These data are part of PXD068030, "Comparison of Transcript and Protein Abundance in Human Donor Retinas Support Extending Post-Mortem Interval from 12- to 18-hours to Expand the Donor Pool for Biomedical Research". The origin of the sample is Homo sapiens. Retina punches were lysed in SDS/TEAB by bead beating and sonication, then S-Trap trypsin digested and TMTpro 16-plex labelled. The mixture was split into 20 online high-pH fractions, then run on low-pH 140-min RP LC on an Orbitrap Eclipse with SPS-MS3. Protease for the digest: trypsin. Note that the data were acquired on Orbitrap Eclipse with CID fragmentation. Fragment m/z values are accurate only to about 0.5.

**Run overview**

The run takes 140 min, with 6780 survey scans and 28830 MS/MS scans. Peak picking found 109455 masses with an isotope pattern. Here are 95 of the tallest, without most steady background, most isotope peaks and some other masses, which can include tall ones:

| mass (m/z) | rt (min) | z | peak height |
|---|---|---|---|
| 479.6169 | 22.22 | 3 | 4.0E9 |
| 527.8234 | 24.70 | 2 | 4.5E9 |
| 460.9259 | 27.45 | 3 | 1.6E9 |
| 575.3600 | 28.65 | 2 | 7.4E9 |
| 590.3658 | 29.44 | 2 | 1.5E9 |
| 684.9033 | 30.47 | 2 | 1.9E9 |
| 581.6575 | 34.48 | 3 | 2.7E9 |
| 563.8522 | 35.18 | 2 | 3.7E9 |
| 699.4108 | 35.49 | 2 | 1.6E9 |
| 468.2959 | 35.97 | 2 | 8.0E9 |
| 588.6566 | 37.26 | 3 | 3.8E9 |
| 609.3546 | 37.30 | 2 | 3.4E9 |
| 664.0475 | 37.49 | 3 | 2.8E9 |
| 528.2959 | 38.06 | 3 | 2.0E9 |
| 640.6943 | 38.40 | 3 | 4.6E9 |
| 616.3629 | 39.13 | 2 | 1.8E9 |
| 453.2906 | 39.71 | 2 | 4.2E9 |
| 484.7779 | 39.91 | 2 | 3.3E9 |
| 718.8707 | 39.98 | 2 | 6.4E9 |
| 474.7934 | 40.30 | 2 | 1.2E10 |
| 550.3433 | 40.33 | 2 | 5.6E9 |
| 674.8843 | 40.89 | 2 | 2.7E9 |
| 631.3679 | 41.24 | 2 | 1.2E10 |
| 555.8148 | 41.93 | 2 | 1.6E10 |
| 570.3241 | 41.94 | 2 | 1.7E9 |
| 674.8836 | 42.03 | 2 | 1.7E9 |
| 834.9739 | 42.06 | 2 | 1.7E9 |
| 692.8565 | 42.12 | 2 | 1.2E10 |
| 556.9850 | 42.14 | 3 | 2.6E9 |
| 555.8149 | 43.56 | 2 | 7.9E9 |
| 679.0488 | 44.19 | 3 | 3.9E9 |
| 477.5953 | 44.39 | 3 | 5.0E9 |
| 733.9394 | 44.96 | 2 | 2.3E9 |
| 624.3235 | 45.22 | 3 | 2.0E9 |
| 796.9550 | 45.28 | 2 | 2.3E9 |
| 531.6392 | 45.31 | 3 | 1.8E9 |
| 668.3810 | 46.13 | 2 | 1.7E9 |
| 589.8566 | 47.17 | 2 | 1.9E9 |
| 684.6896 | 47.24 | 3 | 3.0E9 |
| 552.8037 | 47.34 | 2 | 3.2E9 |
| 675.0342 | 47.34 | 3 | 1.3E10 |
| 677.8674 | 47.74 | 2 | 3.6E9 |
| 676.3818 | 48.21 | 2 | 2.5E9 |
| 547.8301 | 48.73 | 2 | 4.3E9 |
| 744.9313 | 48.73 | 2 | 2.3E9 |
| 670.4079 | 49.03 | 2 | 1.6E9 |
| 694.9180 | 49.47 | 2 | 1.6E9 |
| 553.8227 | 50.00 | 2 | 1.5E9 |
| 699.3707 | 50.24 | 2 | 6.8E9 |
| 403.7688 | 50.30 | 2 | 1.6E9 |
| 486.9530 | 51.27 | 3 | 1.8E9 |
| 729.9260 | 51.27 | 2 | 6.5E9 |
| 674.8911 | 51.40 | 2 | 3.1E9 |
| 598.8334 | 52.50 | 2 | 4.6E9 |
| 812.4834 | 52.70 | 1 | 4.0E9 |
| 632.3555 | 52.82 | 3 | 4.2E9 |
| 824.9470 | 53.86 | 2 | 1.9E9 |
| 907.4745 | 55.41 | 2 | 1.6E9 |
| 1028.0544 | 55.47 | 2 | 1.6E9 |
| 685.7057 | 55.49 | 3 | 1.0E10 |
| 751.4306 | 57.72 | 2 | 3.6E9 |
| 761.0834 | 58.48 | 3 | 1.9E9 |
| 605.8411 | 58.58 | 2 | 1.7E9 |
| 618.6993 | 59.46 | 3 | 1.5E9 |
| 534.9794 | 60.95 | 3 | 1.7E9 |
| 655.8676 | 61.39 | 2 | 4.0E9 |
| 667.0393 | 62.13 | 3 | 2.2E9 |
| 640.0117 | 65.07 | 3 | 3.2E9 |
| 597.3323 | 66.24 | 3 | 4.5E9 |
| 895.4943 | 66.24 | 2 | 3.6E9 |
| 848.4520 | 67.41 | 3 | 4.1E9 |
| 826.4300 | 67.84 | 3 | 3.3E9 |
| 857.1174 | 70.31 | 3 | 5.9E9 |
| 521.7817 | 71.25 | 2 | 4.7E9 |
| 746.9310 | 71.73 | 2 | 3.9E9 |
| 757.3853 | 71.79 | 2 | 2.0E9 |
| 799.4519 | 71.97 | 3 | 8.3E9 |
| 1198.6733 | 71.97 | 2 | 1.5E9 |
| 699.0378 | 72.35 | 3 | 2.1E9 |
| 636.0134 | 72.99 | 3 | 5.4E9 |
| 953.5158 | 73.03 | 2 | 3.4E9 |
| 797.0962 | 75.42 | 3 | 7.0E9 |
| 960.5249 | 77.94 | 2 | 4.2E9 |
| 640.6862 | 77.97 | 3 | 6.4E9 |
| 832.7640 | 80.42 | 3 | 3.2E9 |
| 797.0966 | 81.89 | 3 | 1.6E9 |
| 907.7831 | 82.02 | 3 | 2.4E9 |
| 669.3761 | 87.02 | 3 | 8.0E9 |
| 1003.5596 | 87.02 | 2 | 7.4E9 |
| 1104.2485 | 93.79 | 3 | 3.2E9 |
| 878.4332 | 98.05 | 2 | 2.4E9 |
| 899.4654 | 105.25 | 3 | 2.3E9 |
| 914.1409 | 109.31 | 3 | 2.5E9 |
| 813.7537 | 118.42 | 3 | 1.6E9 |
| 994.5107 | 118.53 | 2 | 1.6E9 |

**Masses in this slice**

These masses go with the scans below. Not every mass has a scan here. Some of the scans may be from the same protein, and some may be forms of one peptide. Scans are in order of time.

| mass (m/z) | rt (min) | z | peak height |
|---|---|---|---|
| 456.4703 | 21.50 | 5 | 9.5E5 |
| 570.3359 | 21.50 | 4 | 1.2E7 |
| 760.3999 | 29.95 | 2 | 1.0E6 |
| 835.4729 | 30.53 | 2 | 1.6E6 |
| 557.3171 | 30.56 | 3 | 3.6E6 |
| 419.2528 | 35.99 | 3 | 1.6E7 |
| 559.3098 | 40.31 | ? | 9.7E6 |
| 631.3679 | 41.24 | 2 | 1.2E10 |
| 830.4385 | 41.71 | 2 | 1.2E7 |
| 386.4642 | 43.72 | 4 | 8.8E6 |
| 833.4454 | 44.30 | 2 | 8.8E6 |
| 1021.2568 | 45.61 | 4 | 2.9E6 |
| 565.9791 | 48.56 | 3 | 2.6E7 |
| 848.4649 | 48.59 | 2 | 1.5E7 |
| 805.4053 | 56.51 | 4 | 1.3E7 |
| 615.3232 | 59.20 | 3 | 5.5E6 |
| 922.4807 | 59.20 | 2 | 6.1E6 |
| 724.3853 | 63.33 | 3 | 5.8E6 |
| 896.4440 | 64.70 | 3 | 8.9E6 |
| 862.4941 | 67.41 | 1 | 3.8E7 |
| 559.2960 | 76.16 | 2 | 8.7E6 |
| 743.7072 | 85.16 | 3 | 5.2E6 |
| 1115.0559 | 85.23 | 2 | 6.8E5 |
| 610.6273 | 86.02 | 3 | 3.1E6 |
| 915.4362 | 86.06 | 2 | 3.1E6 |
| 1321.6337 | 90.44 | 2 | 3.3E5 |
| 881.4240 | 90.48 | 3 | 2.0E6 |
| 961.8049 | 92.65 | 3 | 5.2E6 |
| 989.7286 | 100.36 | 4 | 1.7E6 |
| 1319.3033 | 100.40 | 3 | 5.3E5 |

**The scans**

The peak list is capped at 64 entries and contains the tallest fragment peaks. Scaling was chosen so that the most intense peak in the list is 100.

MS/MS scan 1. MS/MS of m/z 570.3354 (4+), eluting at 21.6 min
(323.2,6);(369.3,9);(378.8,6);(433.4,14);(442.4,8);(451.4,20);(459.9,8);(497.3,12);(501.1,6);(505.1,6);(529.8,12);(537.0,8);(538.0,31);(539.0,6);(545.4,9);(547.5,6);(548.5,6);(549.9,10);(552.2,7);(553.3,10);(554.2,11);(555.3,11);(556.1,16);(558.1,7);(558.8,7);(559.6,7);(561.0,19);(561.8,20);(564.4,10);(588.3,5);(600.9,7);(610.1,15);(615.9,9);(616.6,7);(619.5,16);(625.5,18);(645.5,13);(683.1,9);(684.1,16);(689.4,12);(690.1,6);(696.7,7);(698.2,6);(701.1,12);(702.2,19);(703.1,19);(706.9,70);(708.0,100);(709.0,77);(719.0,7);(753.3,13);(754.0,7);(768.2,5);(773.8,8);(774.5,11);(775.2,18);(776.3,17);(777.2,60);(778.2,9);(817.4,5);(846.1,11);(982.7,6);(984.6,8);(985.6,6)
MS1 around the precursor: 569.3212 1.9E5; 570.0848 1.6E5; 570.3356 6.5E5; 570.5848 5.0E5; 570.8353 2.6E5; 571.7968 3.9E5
Candidate sequences:
* (tmtpro)-K(tmtpro)QQQQQQQGHK(tmtpro) (confident)
Peaks accounted for:
| m/z | ion |
|---|---|
| 323.2 | y3²⁺ |
| 369.3 | b1²⁺ |
| 433.4 | b2²⁺ or y1-H2O |
| 451.4 | y1 or y5²⁺ |
| 497.3 | b3²⁺ |
| 588.3 | y2 |
| 625.5 | b5²⁺ |
| 645.5 | y3 |
| 689.4 | b6²⁺ |
| 753.3 | b7²⁺ |
| 817.4 | b8²⁺ |
| 846.1 | b9²⁺ |

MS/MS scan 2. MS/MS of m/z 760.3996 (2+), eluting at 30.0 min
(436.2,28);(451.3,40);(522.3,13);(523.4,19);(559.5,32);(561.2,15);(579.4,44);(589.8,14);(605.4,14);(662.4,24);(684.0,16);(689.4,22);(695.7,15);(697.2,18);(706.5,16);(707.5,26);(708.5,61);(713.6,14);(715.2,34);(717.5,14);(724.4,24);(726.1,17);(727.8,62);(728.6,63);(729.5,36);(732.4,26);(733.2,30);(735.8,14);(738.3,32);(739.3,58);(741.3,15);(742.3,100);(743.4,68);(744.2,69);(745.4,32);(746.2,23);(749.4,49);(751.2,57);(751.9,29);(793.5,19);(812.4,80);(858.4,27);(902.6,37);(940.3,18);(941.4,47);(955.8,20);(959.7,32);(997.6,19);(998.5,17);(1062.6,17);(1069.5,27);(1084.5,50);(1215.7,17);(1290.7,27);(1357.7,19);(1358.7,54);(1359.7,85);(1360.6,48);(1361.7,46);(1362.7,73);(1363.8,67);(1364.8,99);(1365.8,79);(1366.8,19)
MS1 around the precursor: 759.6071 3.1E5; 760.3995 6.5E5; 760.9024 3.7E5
Candidate sequences:
* (tmtpro)-MSSSDEGAK(tmtpro) (confident)
Peaks accounted for:
| m/z | ion |
|---|---|
| 436.2 | b1 |
| 451.3 | y1 |
| 522.3 | y2 |
| 523.4 | b2 |
| 579.4 | y3 |
| 697.2 | b4 |
| 708.5 | y4 |
| 751.2 | prec-H2O²⁺ |
| 812.4 | b5 |
| 941.4 | b6 |
| 997.6 | y7 |
| 1069.5 | b8 |
| 1084.5 | y8 |

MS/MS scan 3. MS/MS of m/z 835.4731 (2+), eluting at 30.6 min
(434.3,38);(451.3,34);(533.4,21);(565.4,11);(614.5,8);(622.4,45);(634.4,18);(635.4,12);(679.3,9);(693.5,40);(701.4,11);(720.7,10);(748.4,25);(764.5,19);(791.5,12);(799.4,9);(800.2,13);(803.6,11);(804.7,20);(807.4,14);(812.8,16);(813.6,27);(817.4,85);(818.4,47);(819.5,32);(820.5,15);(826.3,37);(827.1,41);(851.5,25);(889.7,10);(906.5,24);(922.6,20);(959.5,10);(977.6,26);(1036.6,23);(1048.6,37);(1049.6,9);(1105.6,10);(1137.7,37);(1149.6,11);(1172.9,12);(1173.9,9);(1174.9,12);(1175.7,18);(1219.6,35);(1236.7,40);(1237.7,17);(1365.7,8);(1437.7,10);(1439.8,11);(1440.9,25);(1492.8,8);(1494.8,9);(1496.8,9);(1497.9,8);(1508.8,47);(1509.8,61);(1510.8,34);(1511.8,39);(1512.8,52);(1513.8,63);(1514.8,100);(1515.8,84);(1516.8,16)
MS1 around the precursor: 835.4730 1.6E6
Candidate sequences:
* (tmtpro)-EVTNASAAGNK(tmtpro) (confident)
Peaks accounted for:
| m/z | ion |
|---|---|
| 434.3 | b1 |
| 451.3 | y1 |
| 533.4 | b2 |
| 565.4 | y2 |
| 622.4 | y3 |
| 634.4 | b3 |
| 693.5 | y4 |
| 748.4 | b4 |
| 764.5 | y5 |
| 791.5 | a5 |
| 826.3 | prec-H2O²⁺ |
| 851.5 | y6 |
| 906.5 | b6 |
| 922.6 | y7 |
| 959.5 | b7-H2O |
| 977.6 | b7 |
| 1036.6 | y8 |
| 1048.6 | b8 |
| 1049.6 | b8 iso1 |
| 1105.6 | b9 |
| 1137.7 | y9 |
| 1219.6 | b10 |
| 1236.7 | y10 |
| 1237.7 | y10 iso1 |

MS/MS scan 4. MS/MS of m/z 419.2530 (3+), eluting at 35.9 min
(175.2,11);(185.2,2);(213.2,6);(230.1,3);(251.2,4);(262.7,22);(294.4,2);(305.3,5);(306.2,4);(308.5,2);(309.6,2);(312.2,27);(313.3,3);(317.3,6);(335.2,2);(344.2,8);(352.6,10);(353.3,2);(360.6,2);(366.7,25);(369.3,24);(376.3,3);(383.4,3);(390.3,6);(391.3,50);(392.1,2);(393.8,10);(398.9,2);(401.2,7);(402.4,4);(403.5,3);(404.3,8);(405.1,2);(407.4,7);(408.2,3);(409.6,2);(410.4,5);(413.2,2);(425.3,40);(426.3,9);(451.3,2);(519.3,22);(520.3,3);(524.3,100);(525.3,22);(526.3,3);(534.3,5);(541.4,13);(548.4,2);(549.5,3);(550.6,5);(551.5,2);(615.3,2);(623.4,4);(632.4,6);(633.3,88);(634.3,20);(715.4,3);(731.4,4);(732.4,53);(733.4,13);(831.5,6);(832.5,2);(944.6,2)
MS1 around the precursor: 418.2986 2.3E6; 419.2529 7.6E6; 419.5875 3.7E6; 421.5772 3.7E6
Candidate sequences:
* (tmtpro)-VDNVVLHR (confident)
Peaks accounted for:
| m/z | ion |
|---|---|
| 175.2 | y1 |
| 213.2 | y3²⁺ |
| 262.7 | y4²⁺ |
| 312.2 | y2 or y5²⁺ |
| 366.7 | b4²⁺ |
| 369.3 | y6²⁺ |
| 376.3 | a1 |
| 404.3 | b1 |
| 425.3 | y3 |
| 426.3 | y3 iso1 |
| 519.3 | b2 |
| 520.3 | b2 iso1 |
| 524.3 | y4 |
| 525.3 | y4 iso1 |
| 541.4 | b7²⁺ |
| 615.3 | b3-H2O |
| 623.4 | y5 |
| 633.3 | b3 |
| 634.3 | b3 iso1 |
| 715.4 | b4-NH3 |
| 732.4 | b4 |
| 733.4 | b4 iso1 |
| 831.5 | b5 |
| 832.5 | b5 iso1 |
| 944.6 | b6 |

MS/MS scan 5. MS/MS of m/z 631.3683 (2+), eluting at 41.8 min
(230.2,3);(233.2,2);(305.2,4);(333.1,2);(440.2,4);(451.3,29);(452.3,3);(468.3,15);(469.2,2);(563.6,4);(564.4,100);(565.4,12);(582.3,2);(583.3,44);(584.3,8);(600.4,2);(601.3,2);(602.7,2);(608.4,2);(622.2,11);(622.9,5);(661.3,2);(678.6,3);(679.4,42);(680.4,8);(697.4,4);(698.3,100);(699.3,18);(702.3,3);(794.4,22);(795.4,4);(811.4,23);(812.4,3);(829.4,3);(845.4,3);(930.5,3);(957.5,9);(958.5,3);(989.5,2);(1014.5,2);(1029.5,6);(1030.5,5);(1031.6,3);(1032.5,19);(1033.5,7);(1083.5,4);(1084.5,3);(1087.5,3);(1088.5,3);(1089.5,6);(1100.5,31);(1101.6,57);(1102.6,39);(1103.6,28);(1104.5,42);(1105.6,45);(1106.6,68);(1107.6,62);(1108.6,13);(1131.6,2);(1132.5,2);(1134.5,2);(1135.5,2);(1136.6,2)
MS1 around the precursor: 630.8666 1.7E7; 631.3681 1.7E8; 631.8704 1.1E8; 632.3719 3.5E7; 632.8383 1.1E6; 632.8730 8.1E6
Candidate sequences: not identified

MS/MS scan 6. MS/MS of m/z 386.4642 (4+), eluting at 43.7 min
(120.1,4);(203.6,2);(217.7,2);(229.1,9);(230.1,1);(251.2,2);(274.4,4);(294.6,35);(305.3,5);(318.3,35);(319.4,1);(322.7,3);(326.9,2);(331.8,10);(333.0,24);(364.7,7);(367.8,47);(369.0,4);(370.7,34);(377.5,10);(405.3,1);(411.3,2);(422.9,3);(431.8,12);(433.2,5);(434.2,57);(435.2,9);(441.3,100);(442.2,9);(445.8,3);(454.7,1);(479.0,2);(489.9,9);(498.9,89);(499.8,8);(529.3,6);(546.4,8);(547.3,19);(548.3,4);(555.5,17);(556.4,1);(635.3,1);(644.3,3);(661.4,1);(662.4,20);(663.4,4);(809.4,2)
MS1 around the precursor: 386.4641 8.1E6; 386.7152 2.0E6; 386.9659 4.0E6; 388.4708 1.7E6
Candidate sequences:
* (tmtpro)-ELDFVSHHVR (confident)
Peaks accounted for:
| m/z | ion |
|---|---|
| 120.1 | imm(F) |
| 294.6 | y7³⁺ |
| 318.3 | y5²⁺ |
| 331.8 | b3²⁺ |
| 333.0 | y8³⁺ |
| 367.8 | y6²⁺ |
| 370.7 | y9³⁺ |
| 434.2 | b1 |
| 435.2 | b1 iso1 |
| 441.3 | y7²⁺ |
| 445.8 | b5-H2O²⁺ |
| 498.9 | y8²⁺ |
| 529.3 | b2-H2O |
| 546.4 | y9-H2O²⁺ |
| 547.3 | b2 |
| 555.5 | y9²⁺ |
| 635.3 | y5 |
| 644.3 | b3-H2O |
| 662.4 | b3 |
| 663.4 | b3 iso1 |
| 809.4 | b4 |

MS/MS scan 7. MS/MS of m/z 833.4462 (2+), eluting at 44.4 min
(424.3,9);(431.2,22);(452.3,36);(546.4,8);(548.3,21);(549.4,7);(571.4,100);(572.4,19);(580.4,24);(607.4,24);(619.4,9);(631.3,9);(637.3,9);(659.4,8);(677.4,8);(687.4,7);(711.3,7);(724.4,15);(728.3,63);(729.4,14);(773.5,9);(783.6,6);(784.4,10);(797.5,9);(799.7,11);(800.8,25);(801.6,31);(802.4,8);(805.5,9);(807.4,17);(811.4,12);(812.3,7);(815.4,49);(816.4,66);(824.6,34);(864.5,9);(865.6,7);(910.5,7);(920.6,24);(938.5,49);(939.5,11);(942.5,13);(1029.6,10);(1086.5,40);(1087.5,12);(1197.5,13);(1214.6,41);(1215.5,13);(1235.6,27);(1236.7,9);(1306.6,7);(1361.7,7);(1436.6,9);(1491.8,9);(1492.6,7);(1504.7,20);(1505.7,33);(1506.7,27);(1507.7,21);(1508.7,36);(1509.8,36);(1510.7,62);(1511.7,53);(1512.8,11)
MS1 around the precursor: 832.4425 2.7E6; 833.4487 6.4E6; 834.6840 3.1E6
Candidate sequences:
* (tmtpro)-FQGSTLPAEAANR (confident)
Peaks accounted for:
| m/z | ion |
|---|---|
| 424.3 | a1 |
| 431.2 | y4 |
| 452.3 | b1 |
| 580.4 | b2 |
| 619.4 | b3-H2O |
| 631.3 | y6 |
| 637.3 | b3 |
| 711.3 | y7-NH3 |
| 724.4 | b4 |
| 728.3 | y7 |
| 729.4 | y7 iso1 |
| 797.5 | a5 |
| 807.4 | b5-H2O |
| 824.6 | prec-H2O²⁺ |
| 910.5 | a6 |
| 920.6 | b6-H2O |
| 938.5 | b6 |
| 939.5 | b6 iso1 |
| 942.5 | y9 |
| 1029.6 | y10 |
| 1086.5 | y11 |
| 1087.5 | y11 iso1 |
| 1197.5 | y12-NH3 |
| 1214.6 | y12 |
| 1215.5 | y12 iso1 |
| 1235.6 | b9 |
| 1236.7 | b9 iso1 |
| 1306.6 | b10 |
| 1491.8 | b12 |
| 1492.6 | b12 iso1 |

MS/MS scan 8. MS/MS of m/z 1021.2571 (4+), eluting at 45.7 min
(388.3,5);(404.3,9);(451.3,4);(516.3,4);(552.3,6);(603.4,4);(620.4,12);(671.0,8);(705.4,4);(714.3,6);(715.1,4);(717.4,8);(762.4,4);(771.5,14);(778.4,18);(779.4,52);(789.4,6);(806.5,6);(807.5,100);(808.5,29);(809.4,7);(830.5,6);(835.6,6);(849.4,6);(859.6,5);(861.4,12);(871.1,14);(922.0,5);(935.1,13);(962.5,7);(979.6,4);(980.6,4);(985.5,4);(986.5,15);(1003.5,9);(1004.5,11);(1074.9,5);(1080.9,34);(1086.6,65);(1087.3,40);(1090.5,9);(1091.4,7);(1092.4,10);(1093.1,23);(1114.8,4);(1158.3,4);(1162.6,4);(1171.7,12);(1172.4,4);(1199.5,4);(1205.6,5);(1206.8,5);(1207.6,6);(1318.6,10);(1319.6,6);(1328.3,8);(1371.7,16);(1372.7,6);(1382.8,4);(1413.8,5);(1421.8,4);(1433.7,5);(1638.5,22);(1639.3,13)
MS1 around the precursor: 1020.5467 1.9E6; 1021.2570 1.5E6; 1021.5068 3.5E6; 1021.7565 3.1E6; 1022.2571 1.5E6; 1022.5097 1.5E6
Candidate sequences:
* (tmtpro)-GTGSGGQLQDLDC(cam)SSSDDEGAAQNSTK(tmtpro)PSATK(tmtpro) (confident)
Peaks accounted for:
| m/z | ion |
|---|---|
| 404.3 | y5²⁺ |
| 451.3 | y1 |
| 552.3 | y2 |
| 620.4 | y6²⁺ |
| 671.0 | y7²⁺ |
| 771.5 | y9²⁺ |
| 789.4 | y5-H2O |
| 807.5 | y5 |
| 808.5 | y5 iso1 |
| 830.5 | y19³⁺ |
| 835.6 | y10²⁺ |
| 849.4 | b7 |
| 871.1 | y11²⁺ |
| 935.1 | y13²⁺ |
| 962.5 | b8 |
| 985.5 | b17²⁺ |
| 1090.5 | b9 |
| 1091.4 | b9 iso1 |
| 1114.8 | y16²⁺ |
| 1158.3 | y17²⁺ |
| 1162.6 | b21-H2O²⁺ |
| 1171.7 | b21²⁺ |
| 1205.6 | b10 |
| 1318.6 | b11 |
| 1319.6 | b11 iso1 |
| 1328.3 | b24²⁺ |
| 1371.7 | b25²⁺ |
| 1382.8 | y21²⁺ |
| 1433.7 | b12 |
| 1638.5 | b27²⁺ |

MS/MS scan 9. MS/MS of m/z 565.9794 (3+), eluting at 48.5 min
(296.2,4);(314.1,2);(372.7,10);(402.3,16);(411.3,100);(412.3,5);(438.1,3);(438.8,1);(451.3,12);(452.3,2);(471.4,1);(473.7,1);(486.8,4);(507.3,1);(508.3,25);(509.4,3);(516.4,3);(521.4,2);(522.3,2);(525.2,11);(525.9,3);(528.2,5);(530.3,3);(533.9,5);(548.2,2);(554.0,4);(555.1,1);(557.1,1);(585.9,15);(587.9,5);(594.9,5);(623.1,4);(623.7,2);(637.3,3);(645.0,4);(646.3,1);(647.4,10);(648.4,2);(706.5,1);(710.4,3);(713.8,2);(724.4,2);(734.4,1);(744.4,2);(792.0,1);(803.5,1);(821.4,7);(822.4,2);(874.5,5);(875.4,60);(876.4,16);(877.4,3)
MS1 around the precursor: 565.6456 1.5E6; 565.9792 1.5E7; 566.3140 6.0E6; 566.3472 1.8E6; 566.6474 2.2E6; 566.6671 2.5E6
Candidate sequences:
* (tmtpro)-NLDPMPSEGK(tmtpro) (confident)
Peaks accounted for:
| m/z | ion |
|---|---|
| 372.7 | b4²⁺ |
| 402.3 | y5-H2O²⁺ |
| 411.3 | y5²⁺ |
| 451.3 | y1 |
| 452.3 | y1 iso1 |
| 486.8 | b6²⁺ |
| 508.3 | y2 |
| 509.4 | y2 iso1 |
| 521.4 | b7-H2O²⁺ |
| 525.2 | y7²⁺ |
| 530.3 | b7²⁺ |
| 585.9 | b8-H2O²⁺ |
| 594.9 | b8²⁺ |
| 637.3 | y3 |
| 647.4 | b3 |
| 648.4 | b3 iso1 |
| 821.4 | y5 |
| 822.4 | y5 iso1 |
| 875.4 | b5 |
| 876.4 | b5 iso1 |

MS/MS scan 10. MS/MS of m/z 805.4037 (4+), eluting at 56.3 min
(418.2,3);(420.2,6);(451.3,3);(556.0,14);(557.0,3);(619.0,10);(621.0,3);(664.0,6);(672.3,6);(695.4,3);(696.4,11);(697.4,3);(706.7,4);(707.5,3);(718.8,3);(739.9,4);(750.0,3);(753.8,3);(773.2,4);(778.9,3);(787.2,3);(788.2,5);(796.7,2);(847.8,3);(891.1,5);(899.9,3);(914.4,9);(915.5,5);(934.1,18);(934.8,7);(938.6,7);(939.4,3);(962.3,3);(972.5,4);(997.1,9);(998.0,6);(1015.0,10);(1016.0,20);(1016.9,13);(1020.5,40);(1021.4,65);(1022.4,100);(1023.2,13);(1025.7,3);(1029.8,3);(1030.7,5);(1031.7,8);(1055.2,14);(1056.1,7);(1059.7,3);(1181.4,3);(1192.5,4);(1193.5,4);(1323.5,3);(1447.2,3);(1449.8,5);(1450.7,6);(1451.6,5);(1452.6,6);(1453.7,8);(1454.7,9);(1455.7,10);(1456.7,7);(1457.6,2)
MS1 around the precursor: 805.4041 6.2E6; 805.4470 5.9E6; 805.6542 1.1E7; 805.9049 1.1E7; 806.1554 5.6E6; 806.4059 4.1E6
Candidate sequences:
* (tmtpro)-DFQYNEEEMK(tmtpro)ADK(tmtpro)EEMNR (confident)
Peaks accounted for:
| m/z | ion |
|---|---|
| 556.0 | y6²⁺ |
| 695.4 | b3 |
| 934.1 | y17³⁺ or b15³⁺ |
| 972.5 | b5 |
| 1055.2 | b12²⁺ |
| 1059.7 | y12²⁺ |
| 1181.4 | y14²⁺ |

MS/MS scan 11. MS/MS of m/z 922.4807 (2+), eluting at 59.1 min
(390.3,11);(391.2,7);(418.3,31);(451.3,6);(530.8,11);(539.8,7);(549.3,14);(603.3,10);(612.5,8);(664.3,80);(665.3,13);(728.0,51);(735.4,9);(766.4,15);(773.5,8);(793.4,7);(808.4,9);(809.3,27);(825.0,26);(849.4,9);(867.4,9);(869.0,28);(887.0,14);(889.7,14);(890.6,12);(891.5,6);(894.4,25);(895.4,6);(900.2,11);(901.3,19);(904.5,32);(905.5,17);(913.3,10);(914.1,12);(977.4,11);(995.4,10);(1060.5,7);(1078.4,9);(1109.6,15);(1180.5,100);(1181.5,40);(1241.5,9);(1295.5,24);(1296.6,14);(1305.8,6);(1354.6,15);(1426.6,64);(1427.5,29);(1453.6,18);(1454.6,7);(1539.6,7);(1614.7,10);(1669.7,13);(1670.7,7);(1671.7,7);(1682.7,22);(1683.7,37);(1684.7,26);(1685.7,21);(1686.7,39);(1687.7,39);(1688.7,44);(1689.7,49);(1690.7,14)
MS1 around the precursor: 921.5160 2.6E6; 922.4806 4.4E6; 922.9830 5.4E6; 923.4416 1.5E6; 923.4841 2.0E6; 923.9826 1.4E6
Candidate sequences:
* (tmtpro)-IMDANQTYLVSER (confident)
Peaks accounted for:
| m/z | ion |
|---|---|
| 390.3 | a1 |
| 418.3 | b1 |
| 549.3 | b2 |
| 603.3 | y5 |
| 664.3 | b3 |
| 665.3 | b3 iso1 |
| 735.4 | b4 |
| 766.4 | y6 |
| 849.4 | b5 |
| 867.4 | y7 |
| 913.3 | prec-H2O²⁺ |
| 977.4 | b6 |
| 995.4 | y8 |
| 1060.5 | b7-H2O |
| 1078.4 | b7 |
| 1109.6 | y9 |
| 1180.5 | y10 |
| 1181.5 | y10 iso1 |
| 1241.5 | b8 |
| 1295.5 | y11 |
| 1296.6 | y11 iso1 |
| 1354.6 | b9 |
| 1426.6 | y12 |
| 1427.5 | y12 iso1 |
| 1453.6 | b10 |
| 1454.6 | b10 iso1 |
| 1669.7 | b12 |
| 1670.7 | b12 iso1 |

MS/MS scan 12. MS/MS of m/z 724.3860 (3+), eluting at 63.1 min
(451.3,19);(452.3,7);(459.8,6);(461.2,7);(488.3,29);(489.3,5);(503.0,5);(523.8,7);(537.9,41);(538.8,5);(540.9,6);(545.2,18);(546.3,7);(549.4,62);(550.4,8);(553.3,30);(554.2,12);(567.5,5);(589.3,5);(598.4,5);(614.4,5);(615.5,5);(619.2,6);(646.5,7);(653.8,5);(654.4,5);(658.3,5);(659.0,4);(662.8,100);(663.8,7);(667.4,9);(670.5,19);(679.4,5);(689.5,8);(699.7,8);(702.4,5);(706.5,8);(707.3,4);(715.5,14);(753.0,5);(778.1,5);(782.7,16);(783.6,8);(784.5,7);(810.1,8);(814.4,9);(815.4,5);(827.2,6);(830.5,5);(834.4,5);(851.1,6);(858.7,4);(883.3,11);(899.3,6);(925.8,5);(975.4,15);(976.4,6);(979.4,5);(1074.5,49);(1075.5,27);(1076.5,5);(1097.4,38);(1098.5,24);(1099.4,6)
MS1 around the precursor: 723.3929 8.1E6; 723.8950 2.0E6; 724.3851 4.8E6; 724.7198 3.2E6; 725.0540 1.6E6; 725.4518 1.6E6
Candidate sequences:
* (tmtpro)-LNEQEGVPSVFNPPPSR (fairly confident)
Peaks accounted for:
| m/z | ion |
|---|---|
| 488.3 | b6²⁺ |
| 537.9 | b7²⁺ |
| 549.4 | y10²⁺ |
| 553.3 | y5 |
| 554.2 | y5 iso1 |
| 667.4 | y6 |
| 670.5 | b10-H2O²⁺ |
| 814.4 | y7 |
| 815.4 | y7 iso1 |
| 975.4 | b6 |
| 976.4 | b6 iso1 |
| 1074.5 | b7 |
| 1075.5 | b7 iso1 |
| 1097.4 | y10 |
| 1098.5 | y10 iso1 |

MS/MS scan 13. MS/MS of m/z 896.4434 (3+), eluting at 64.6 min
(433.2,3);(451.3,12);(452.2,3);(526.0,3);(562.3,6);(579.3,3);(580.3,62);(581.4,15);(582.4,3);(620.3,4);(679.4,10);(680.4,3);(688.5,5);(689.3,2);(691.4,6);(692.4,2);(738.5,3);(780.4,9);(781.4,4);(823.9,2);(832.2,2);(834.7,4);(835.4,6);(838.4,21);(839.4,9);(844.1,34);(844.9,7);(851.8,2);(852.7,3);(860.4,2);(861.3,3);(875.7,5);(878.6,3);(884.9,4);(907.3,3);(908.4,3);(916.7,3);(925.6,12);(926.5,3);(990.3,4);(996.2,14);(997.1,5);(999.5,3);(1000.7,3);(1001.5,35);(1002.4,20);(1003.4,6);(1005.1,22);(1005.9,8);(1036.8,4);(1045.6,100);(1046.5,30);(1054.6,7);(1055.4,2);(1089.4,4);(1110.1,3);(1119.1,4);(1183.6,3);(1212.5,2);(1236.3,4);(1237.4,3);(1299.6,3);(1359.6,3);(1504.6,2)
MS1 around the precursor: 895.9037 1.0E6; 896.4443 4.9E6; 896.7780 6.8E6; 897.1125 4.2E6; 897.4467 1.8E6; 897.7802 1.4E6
Candidate sequences:
* (tmtpro)-TDVAFYPNYEDC(cam)QTVEK(tmtpro) (confident)
Peaks accounted for:
| m/z | ion |
|---|---|
| 433.2 | y1-H2O |
| 451.3 | y1 |
| 452.2 | y1 iso1 |
| 562.3 | y2-H2O |
| 580.3 | y2 |
| 581.4 | y2 iso1 |
| 620.3 | b3 |
| 679.4 | y3 |
| 680.4 | y3 iso1 |
| 688.5 | b9²⁺ |
| 691.4 | b4 |
| 692.4 | b4 iso1 |
| 738.5 | y9²⁺ |
| 780.4 | y4 |
| 781.4 | y4 iso1 |
| 838.4 | b5 |
| 839.4 | b5 iso1 |
| 844.1 | y11²⁺ |
| 925.6 | y12²⁺ |
| 996.2 | b14-H2O²⁺ |
| 1001.5 | b6 |
| 1002.4 | b6 iso1 |
| 1005.1 | b14²⁺ |
| 1045.6 | b15-H2O²⁺ |
| 1054.6 | b15²⁺ |
| 1119.1 | b16²⁺ |
| 1183.6 | y7 |
| 1212.5 | b8 |
| 1504.6 | b10 |

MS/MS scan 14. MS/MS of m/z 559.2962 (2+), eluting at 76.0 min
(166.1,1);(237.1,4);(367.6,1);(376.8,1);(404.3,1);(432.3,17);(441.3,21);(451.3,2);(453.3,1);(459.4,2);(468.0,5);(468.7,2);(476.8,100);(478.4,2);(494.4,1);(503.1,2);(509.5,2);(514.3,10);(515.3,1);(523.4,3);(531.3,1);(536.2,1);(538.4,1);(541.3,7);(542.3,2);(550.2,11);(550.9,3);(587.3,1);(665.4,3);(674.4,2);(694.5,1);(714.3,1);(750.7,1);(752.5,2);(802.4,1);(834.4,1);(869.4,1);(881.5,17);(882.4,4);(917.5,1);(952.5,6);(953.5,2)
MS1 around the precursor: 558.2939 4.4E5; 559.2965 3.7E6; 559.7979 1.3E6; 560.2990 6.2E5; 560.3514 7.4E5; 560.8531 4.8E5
Candidate sequences:
* (tmtpro)-VNFSEAF (confident)
Peaks accounted for:
| m/z | ion |
|---|---|
| 237.1 | y2 |
| 550.2 | prec-H2O²⁺ |
| 665.4 | b3 |
| 752.5 | b4 |
| 881.5 | b5 |
| 882.4 | b5 iso1 |
| 952.5 | b6 |
| 953.5 | b6 iso1 |

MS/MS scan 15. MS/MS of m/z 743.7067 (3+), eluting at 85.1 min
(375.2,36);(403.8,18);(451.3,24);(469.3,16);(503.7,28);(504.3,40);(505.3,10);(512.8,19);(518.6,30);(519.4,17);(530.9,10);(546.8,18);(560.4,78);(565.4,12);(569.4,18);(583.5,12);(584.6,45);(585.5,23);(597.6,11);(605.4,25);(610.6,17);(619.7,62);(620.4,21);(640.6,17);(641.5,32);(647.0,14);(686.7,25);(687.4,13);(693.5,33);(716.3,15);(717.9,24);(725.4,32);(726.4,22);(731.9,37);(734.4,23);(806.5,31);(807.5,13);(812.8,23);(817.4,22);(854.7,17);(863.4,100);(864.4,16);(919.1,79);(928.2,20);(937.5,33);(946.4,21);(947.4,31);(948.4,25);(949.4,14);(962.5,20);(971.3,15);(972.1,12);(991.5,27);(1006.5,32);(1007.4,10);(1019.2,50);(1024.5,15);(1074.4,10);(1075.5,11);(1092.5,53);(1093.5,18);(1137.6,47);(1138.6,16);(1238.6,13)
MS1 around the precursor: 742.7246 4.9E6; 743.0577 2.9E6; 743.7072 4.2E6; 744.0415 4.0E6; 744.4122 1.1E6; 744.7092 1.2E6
Candidate sequences:
* (tmtpro)-MEQLMSITQEETESLR (confident)
Peaks accounted for:
| m/z | ion |
|---|---|
| 375.2 | y3 |
| 504.3 | y4 |
| 505.3 | y4 iso1 |
| 546.8 | y9²⁺ |
| 565.4 | b2 |
| 605.4 | y5 |
| 619.7 | b8²⁺ |
| 647.0 | y11²⁺ |
| 693.5 | b3 |
| 716.3 | y6-H2O |
| 734.4 | y6 |
| 806.5 | b4 |
| 807.5 | b4 iso1 |
| 863.4 | y7 |
| 864.4 | y7 iso1 |
| 919.1 | b13-H2O²⁺ |
| 928.2 | b13²⁺ |
| 937.5 | b5 |
| 962.5 | b14-H2O²⁺ |
| 991.5 | y8 |
| 1006.5 | b6-H2O |
| 1019.2 | b15-H2O²⁺ |
| 1024.5 | b6 |
| 1075.5 | y9-NH3 |
| 1092.5 | y9 |
| 1093.5 | y9 iso1 |
| 1137.6 | b7 |
| 1138.6 | b7 iso1 |
| 1238.6 | b8 |

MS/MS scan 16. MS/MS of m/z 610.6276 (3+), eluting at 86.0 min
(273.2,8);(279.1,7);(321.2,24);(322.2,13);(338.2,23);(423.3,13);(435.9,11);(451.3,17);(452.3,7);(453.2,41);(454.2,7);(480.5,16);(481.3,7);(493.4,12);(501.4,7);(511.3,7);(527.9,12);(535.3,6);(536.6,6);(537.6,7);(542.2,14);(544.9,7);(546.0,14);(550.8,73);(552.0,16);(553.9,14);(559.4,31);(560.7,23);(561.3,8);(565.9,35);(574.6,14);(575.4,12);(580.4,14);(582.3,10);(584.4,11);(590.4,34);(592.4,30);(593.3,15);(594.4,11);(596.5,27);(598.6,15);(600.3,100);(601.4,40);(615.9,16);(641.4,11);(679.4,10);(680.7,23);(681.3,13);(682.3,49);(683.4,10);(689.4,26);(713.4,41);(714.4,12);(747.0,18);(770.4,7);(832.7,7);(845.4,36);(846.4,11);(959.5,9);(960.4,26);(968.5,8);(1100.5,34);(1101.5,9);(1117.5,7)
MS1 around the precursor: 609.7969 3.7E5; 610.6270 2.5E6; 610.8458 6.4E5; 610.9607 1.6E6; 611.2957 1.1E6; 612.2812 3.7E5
Candidate sequences:
* (tmtpro)-DDFYDR(cit)LFDYR (fairly confident)
Peaks accounted for:
| m/z | ion |
|---|---|
| 338.2 | y2 |
| 435.9 | y6²⁺ |
| 453.2 | y3 |
| 454.2 | y3 iso1 |
| 493.4 | y7²⁺ |
| 535.3 | b2 |
| 559.4 | b6²⁺ |
| 565.9 | y8-H2O²⁺ |
| 574.6 | y8²⁺ |
| 582.3 | y4-H2O |
| 600.3 | y4 |
| 601.4 | y4 iso1 |
| 615.9 | b7²⁺ |
| 682.3 | b3 |
| 683.4 | b3 iso1 |
| 689.4 | b8²⁺ |
| 713.4 | y5 |
| 714.4 | y5 iso1 |
| 747.0 | b9²⁺ |
| 845.4 | b4 |
| 846.4 | b4 iso1 |
| 960.4 | b5 |
| 968.5 | y7-NH3 |
| 1117.5 | b6 |

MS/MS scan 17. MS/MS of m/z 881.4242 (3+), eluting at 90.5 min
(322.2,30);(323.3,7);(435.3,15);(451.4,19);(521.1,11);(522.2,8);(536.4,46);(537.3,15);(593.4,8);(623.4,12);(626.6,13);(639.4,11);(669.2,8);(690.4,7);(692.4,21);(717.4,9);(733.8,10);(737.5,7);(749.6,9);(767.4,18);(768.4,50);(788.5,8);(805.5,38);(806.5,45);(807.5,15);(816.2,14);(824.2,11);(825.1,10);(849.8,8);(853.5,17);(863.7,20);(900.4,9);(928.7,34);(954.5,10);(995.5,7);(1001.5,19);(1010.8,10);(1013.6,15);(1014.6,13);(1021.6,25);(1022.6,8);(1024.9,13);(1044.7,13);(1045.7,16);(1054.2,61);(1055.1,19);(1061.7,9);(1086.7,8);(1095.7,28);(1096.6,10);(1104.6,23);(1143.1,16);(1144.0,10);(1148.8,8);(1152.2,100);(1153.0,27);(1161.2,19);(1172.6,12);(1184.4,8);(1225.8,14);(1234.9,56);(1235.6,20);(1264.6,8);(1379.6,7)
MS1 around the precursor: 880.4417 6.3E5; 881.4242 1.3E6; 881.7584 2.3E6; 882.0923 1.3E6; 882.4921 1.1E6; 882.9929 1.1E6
Candidate sequences:
* (tmtpro)-SSNVLSEDQDSYLC(triox)NVTLFR (fairly confident)
Peaks accounted for:
| m/z | ion |
|---|---|
| 322.2 | y2 |
| 435.3 | y3 |
| 536.4 | y4 |
| 537.3 | y4 iso1 |
| 593.4 | b3 |
| 623.4 | y10-H2O²⁺ |
| 692.4 | b4 |
| 733.8 | b11²⁺ |
| 749.6 | y6 |
| 788.5 | b5-NH3 |
| 805.5 | b5 |
| 806.5 | b12-H2O²⁺ |
| 900.4 | y7 |
| 1013.6 | y8 |
| 1021.6 | b7 |
| 1022.6 | b7 iso1 |
| 1054.2 | b16²⁺ |
| 1095.7 | b17-H2O²⁺ |
| 1104.6 | b17²⁺ |
| 1152.2 | b18-H2O²⁺ |
| 1161.2 | b18²⁺ |
| 1225.8 | b19-H2O²⁺ |
| 1234.9 | b19²⁺ |
| 1264.6 | b9 |
| 1379.6 | b10 |

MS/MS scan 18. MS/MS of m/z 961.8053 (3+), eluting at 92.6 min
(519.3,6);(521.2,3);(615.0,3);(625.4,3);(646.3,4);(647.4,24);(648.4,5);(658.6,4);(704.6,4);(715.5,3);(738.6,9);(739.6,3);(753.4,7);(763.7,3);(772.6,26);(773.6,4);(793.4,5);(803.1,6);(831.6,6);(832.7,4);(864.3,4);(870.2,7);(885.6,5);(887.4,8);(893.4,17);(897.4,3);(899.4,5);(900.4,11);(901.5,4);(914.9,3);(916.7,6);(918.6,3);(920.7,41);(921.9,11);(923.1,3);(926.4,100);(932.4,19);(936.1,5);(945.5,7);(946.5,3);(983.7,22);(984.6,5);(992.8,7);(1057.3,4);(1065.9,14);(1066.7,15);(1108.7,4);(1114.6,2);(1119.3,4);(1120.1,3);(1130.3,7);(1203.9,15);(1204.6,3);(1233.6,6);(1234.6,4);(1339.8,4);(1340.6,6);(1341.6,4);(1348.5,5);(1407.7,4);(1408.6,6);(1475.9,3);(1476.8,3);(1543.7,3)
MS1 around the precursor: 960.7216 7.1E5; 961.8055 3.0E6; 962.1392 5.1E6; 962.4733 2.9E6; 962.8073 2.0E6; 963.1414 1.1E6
Candidate sequences:
* (tmtpro)-TLQPSNPADSNNPETLFQFSDSVA (fairly confident)
Peaks accounted for:
| m/z | ion |
|---|---|
| 519.3 | b2 |
| 625.4 | y6 |
| 647.4 | b3 |
| 648.4 | b3 iso1 |
| 753.4 | y7 |
| 772.6 | b12²⁺ |
| 831.6 | b5 |
| 832.7 | b5 iso1 |
| 885.6 | b14²⁺ |
| 900.4 | y8 |
| 901.5 | y8 iso1 |
| 936.1 | b15²⁺ |
| 945.5 | b6 |
| 946.5 | b6 iso1 |
| 983.7 | b16-H2O²⁺ |
| 1065.9 | b17²⁺ |
| 1114.6 | y10 |
| 1130.3 | b18²⁺ |
| 1203.9 | b19²⁺ |
| 1340.6 | y12 |
| 1341.6 | y12 iso1 |
| 1543.7 | b12 |

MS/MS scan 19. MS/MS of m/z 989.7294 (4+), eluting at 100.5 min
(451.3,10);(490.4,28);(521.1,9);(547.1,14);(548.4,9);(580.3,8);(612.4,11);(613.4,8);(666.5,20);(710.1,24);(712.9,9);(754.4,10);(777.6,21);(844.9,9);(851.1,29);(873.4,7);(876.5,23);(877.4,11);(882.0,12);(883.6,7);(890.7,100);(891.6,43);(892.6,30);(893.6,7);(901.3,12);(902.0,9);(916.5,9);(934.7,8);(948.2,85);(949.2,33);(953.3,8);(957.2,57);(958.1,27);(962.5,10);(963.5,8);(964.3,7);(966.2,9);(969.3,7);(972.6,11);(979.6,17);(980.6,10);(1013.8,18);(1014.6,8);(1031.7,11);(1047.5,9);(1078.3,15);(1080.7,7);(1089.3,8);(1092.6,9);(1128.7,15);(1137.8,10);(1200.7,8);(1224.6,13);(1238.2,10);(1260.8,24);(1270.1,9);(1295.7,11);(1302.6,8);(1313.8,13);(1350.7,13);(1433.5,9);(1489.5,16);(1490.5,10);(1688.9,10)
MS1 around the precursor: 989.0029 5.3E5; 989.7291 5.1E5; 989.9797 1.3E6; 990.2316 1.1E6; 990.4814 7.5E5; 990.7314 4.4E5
Candidate sequences:
* (tmtpro)-DELDVSNFAEEFTEMDPTYSPAALPQSSEK(tmtpro) (confident)
Peaks accounted for:
| m/z | ion |
|---|---|
| 451.3 | y1 |
| 490.4 | y6²⁺ |
| 547.1 | y7²⁺ |
| 580.3 | y2 |
| 666.5 | y10²⁺ |
| 710.1 | y11²⁺ |
| 754.4 | y4 |
| 777.6 | b4 or b11²⁺ |
| 876.5 | b5 |
| 877.4 | b5 iso1 |
| 890.7 | y14²⁺ |
| 948.2 | y15²⁺ |
| 963.5 | b6 |
| 979.6 | y6 |
| 980.6 | y6 iso1 |
| 1013.8 | y16²⁺ |
| 1031.7 | b15²⁺ |
| 1078.3 | y17²⁺ |
| 1089.3 | b16²⁺ |
| 1092.6 | y7 |
| 1128.7 | y18²⁺ or b17-H2O²⁺ |
| 1137.8 | b17²⁺ |
| 1224.6 | b8 |
| 1260.8 | b19-H2O²⁺ |
| 1295.7 | b9 |
| 1313.8 | y10-H2O |
| 1489.5 | b24²⁺ |
| 1688.9 | b28²⁺ |

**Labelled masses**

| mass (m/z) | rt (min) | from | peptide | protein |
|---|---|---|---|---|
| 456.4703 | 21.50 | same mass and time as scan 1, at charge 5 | (tmtpro)-K(tmtpro)QQQQQQQGHK(tmtpro) | NUCB1 |
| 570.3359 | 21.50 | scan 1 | (tmtpro)-K(tmtpro)QQQQQQQGHK(tmtpro) | NUCB1 |
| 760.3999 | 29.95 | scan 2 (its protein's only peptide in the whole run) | (tmtpro)-MSSSDEGAK(tmtpro) | NEU1 (rests on one peptide) |
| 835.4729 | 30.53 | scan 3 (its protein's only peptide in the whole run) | (tmtpro)-EVTNASAAGNK(tmtpro) | POLD3 (rests on one peptide) |
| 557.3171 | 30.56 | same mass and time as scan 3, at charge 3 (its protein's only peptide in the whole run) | (tmtpro)-EVTNASAAGNK(tmtpro) | POLD3 (rests on one peptide) |
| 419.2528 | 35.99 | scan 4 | (tmtpro)-VDNVVLHR | MTMR9 |
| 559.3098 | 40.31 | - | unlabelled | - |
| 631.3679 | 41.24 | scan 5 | unlabelled | - |
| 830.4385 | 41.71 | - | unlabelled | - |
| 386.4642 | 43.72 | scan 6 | (tmtpro)-ELDFVSHHVR | NUCB1 |
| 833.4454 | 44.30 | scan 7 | (tmtpro)-FQGSTLPAEAANR | TRAPPC9 |
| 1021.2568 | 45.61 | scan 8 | (tmtpro)-GTGSGGQLQDLDC(cam)SSSDDEGAAQNSTK(tmtpro)PSATK(tmtpro) | SRPRA |
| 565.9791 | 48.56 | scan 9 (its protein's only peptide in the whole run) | (tmtpro)-NLDPMPSEGK(tmtpro) | SLC37A4 (rests on one peptide) |
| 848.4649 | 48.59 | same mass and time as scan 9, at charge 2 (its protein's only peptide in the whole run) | (tmtpro)-NLDPMPSEGK(tmtpro) | SLC37A4 (rests on one peptide) |
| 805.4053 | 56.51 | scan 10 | (tmtpro)-DFQYNEEEMK(tmtpro)ADK(tmtpro)EEMNR | ATP6V1C1 |
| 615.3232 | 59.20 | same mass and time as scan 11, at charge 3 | (tmtpro)-IMDANQTYLVSER | FAF2 |
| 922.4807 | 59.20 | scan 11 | (tmtpro)-IMDANQTYLVSER | FAF2 |
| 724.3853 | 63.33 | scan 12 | (tmtpro)-LNEQEGVPSVFNPPPSR | FAF2 |
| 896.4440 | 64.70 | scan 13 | (tmtpro)-TDVAFYPNYEDC(cam)QTVEK(tmtpro) | TRAPPC9 |
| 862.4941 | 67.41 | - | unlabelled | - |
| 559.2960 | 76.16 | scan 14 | (tmtpro)-VNFSEAF | ATP6V1C1 (or a close relative) |
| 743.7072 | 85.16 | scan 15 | (tmtpro)-MEQLMSITQEETESLR | LRSAM1 |
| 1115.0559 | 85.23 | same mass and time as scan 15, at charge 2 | (tmtpro)-MEQLMSITQEETESLR | LRSAM1 |
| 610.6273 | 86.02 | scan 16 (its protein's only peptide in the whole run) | (tmtpro)-DDFYDR(cit)LFDYR | RALY (rests on one peptide) |
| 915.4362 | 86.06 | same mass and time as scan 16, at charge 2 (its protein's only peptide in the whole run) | (tmtpro)-DDFYDR(cit)LFDYR | RALY (rests on one peptide) |
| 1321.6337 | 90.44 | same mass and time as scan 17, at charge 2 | (tmtpro)-SSNVLSEDQDSYLC(triox)NVTLFR | ATP6V1C1 |
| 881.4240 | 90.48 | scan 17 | (tmtpro)-SSNVLSEDQDSYLC(triox)NVTLFR | ATP6V1C1 |
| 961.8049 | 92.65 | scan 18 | (tmtpro)-TLQPSNPADSNNPETLFQFSDSVA | RPS6KA5 |
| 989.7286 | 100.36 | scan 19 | (tmtpro)-DELDVSNFAEEFTEMDPTYSPAALPQSSEK(tmtpro) | RPS6KA5 |
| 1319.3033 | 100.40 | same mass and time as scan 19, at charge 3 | (tmtpro)-DELDVSNFAEEFTEMDPTYSPAALPQSSEK(tmtpro) | RPS6KA5 |

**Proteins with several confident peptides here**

- Scans 1 and 6: 2 peptides of Nucleobindin-1 (NUCB1, Q02818). These scans cover residues 88-97 and 400-410 of its 461 residues.
- Scans 7 and 13: 2 peptides of Trafficking protein particle complex subunit 9 (TRAPPC9, Q96Q05). These scans cover residues 130-146 and 271-283 of its 1148 residues.
- Scans 10, 14 and 17: 3 peptides of V-type proton ATPase subunit C 1 (ATP6V1C1, P21283). These scans cover residues 212-231, 250-267 and 285-291 of its 382 residues. 1 of the peptides could also come from a close relative.
- Scans 11 and 12: 2 peptides of FAS-associated factor 2 (FAF2, Q96CS3). These scans cover residues 51-67 and 265-277 of its 445 residues.
- Scans 18 and 19: 2 peptides of Ribosomal protein S6 kinase alpha-5 (RPS6KA5, O75582). These scans cover residues 341-370 and 779-802 of its 802 residues.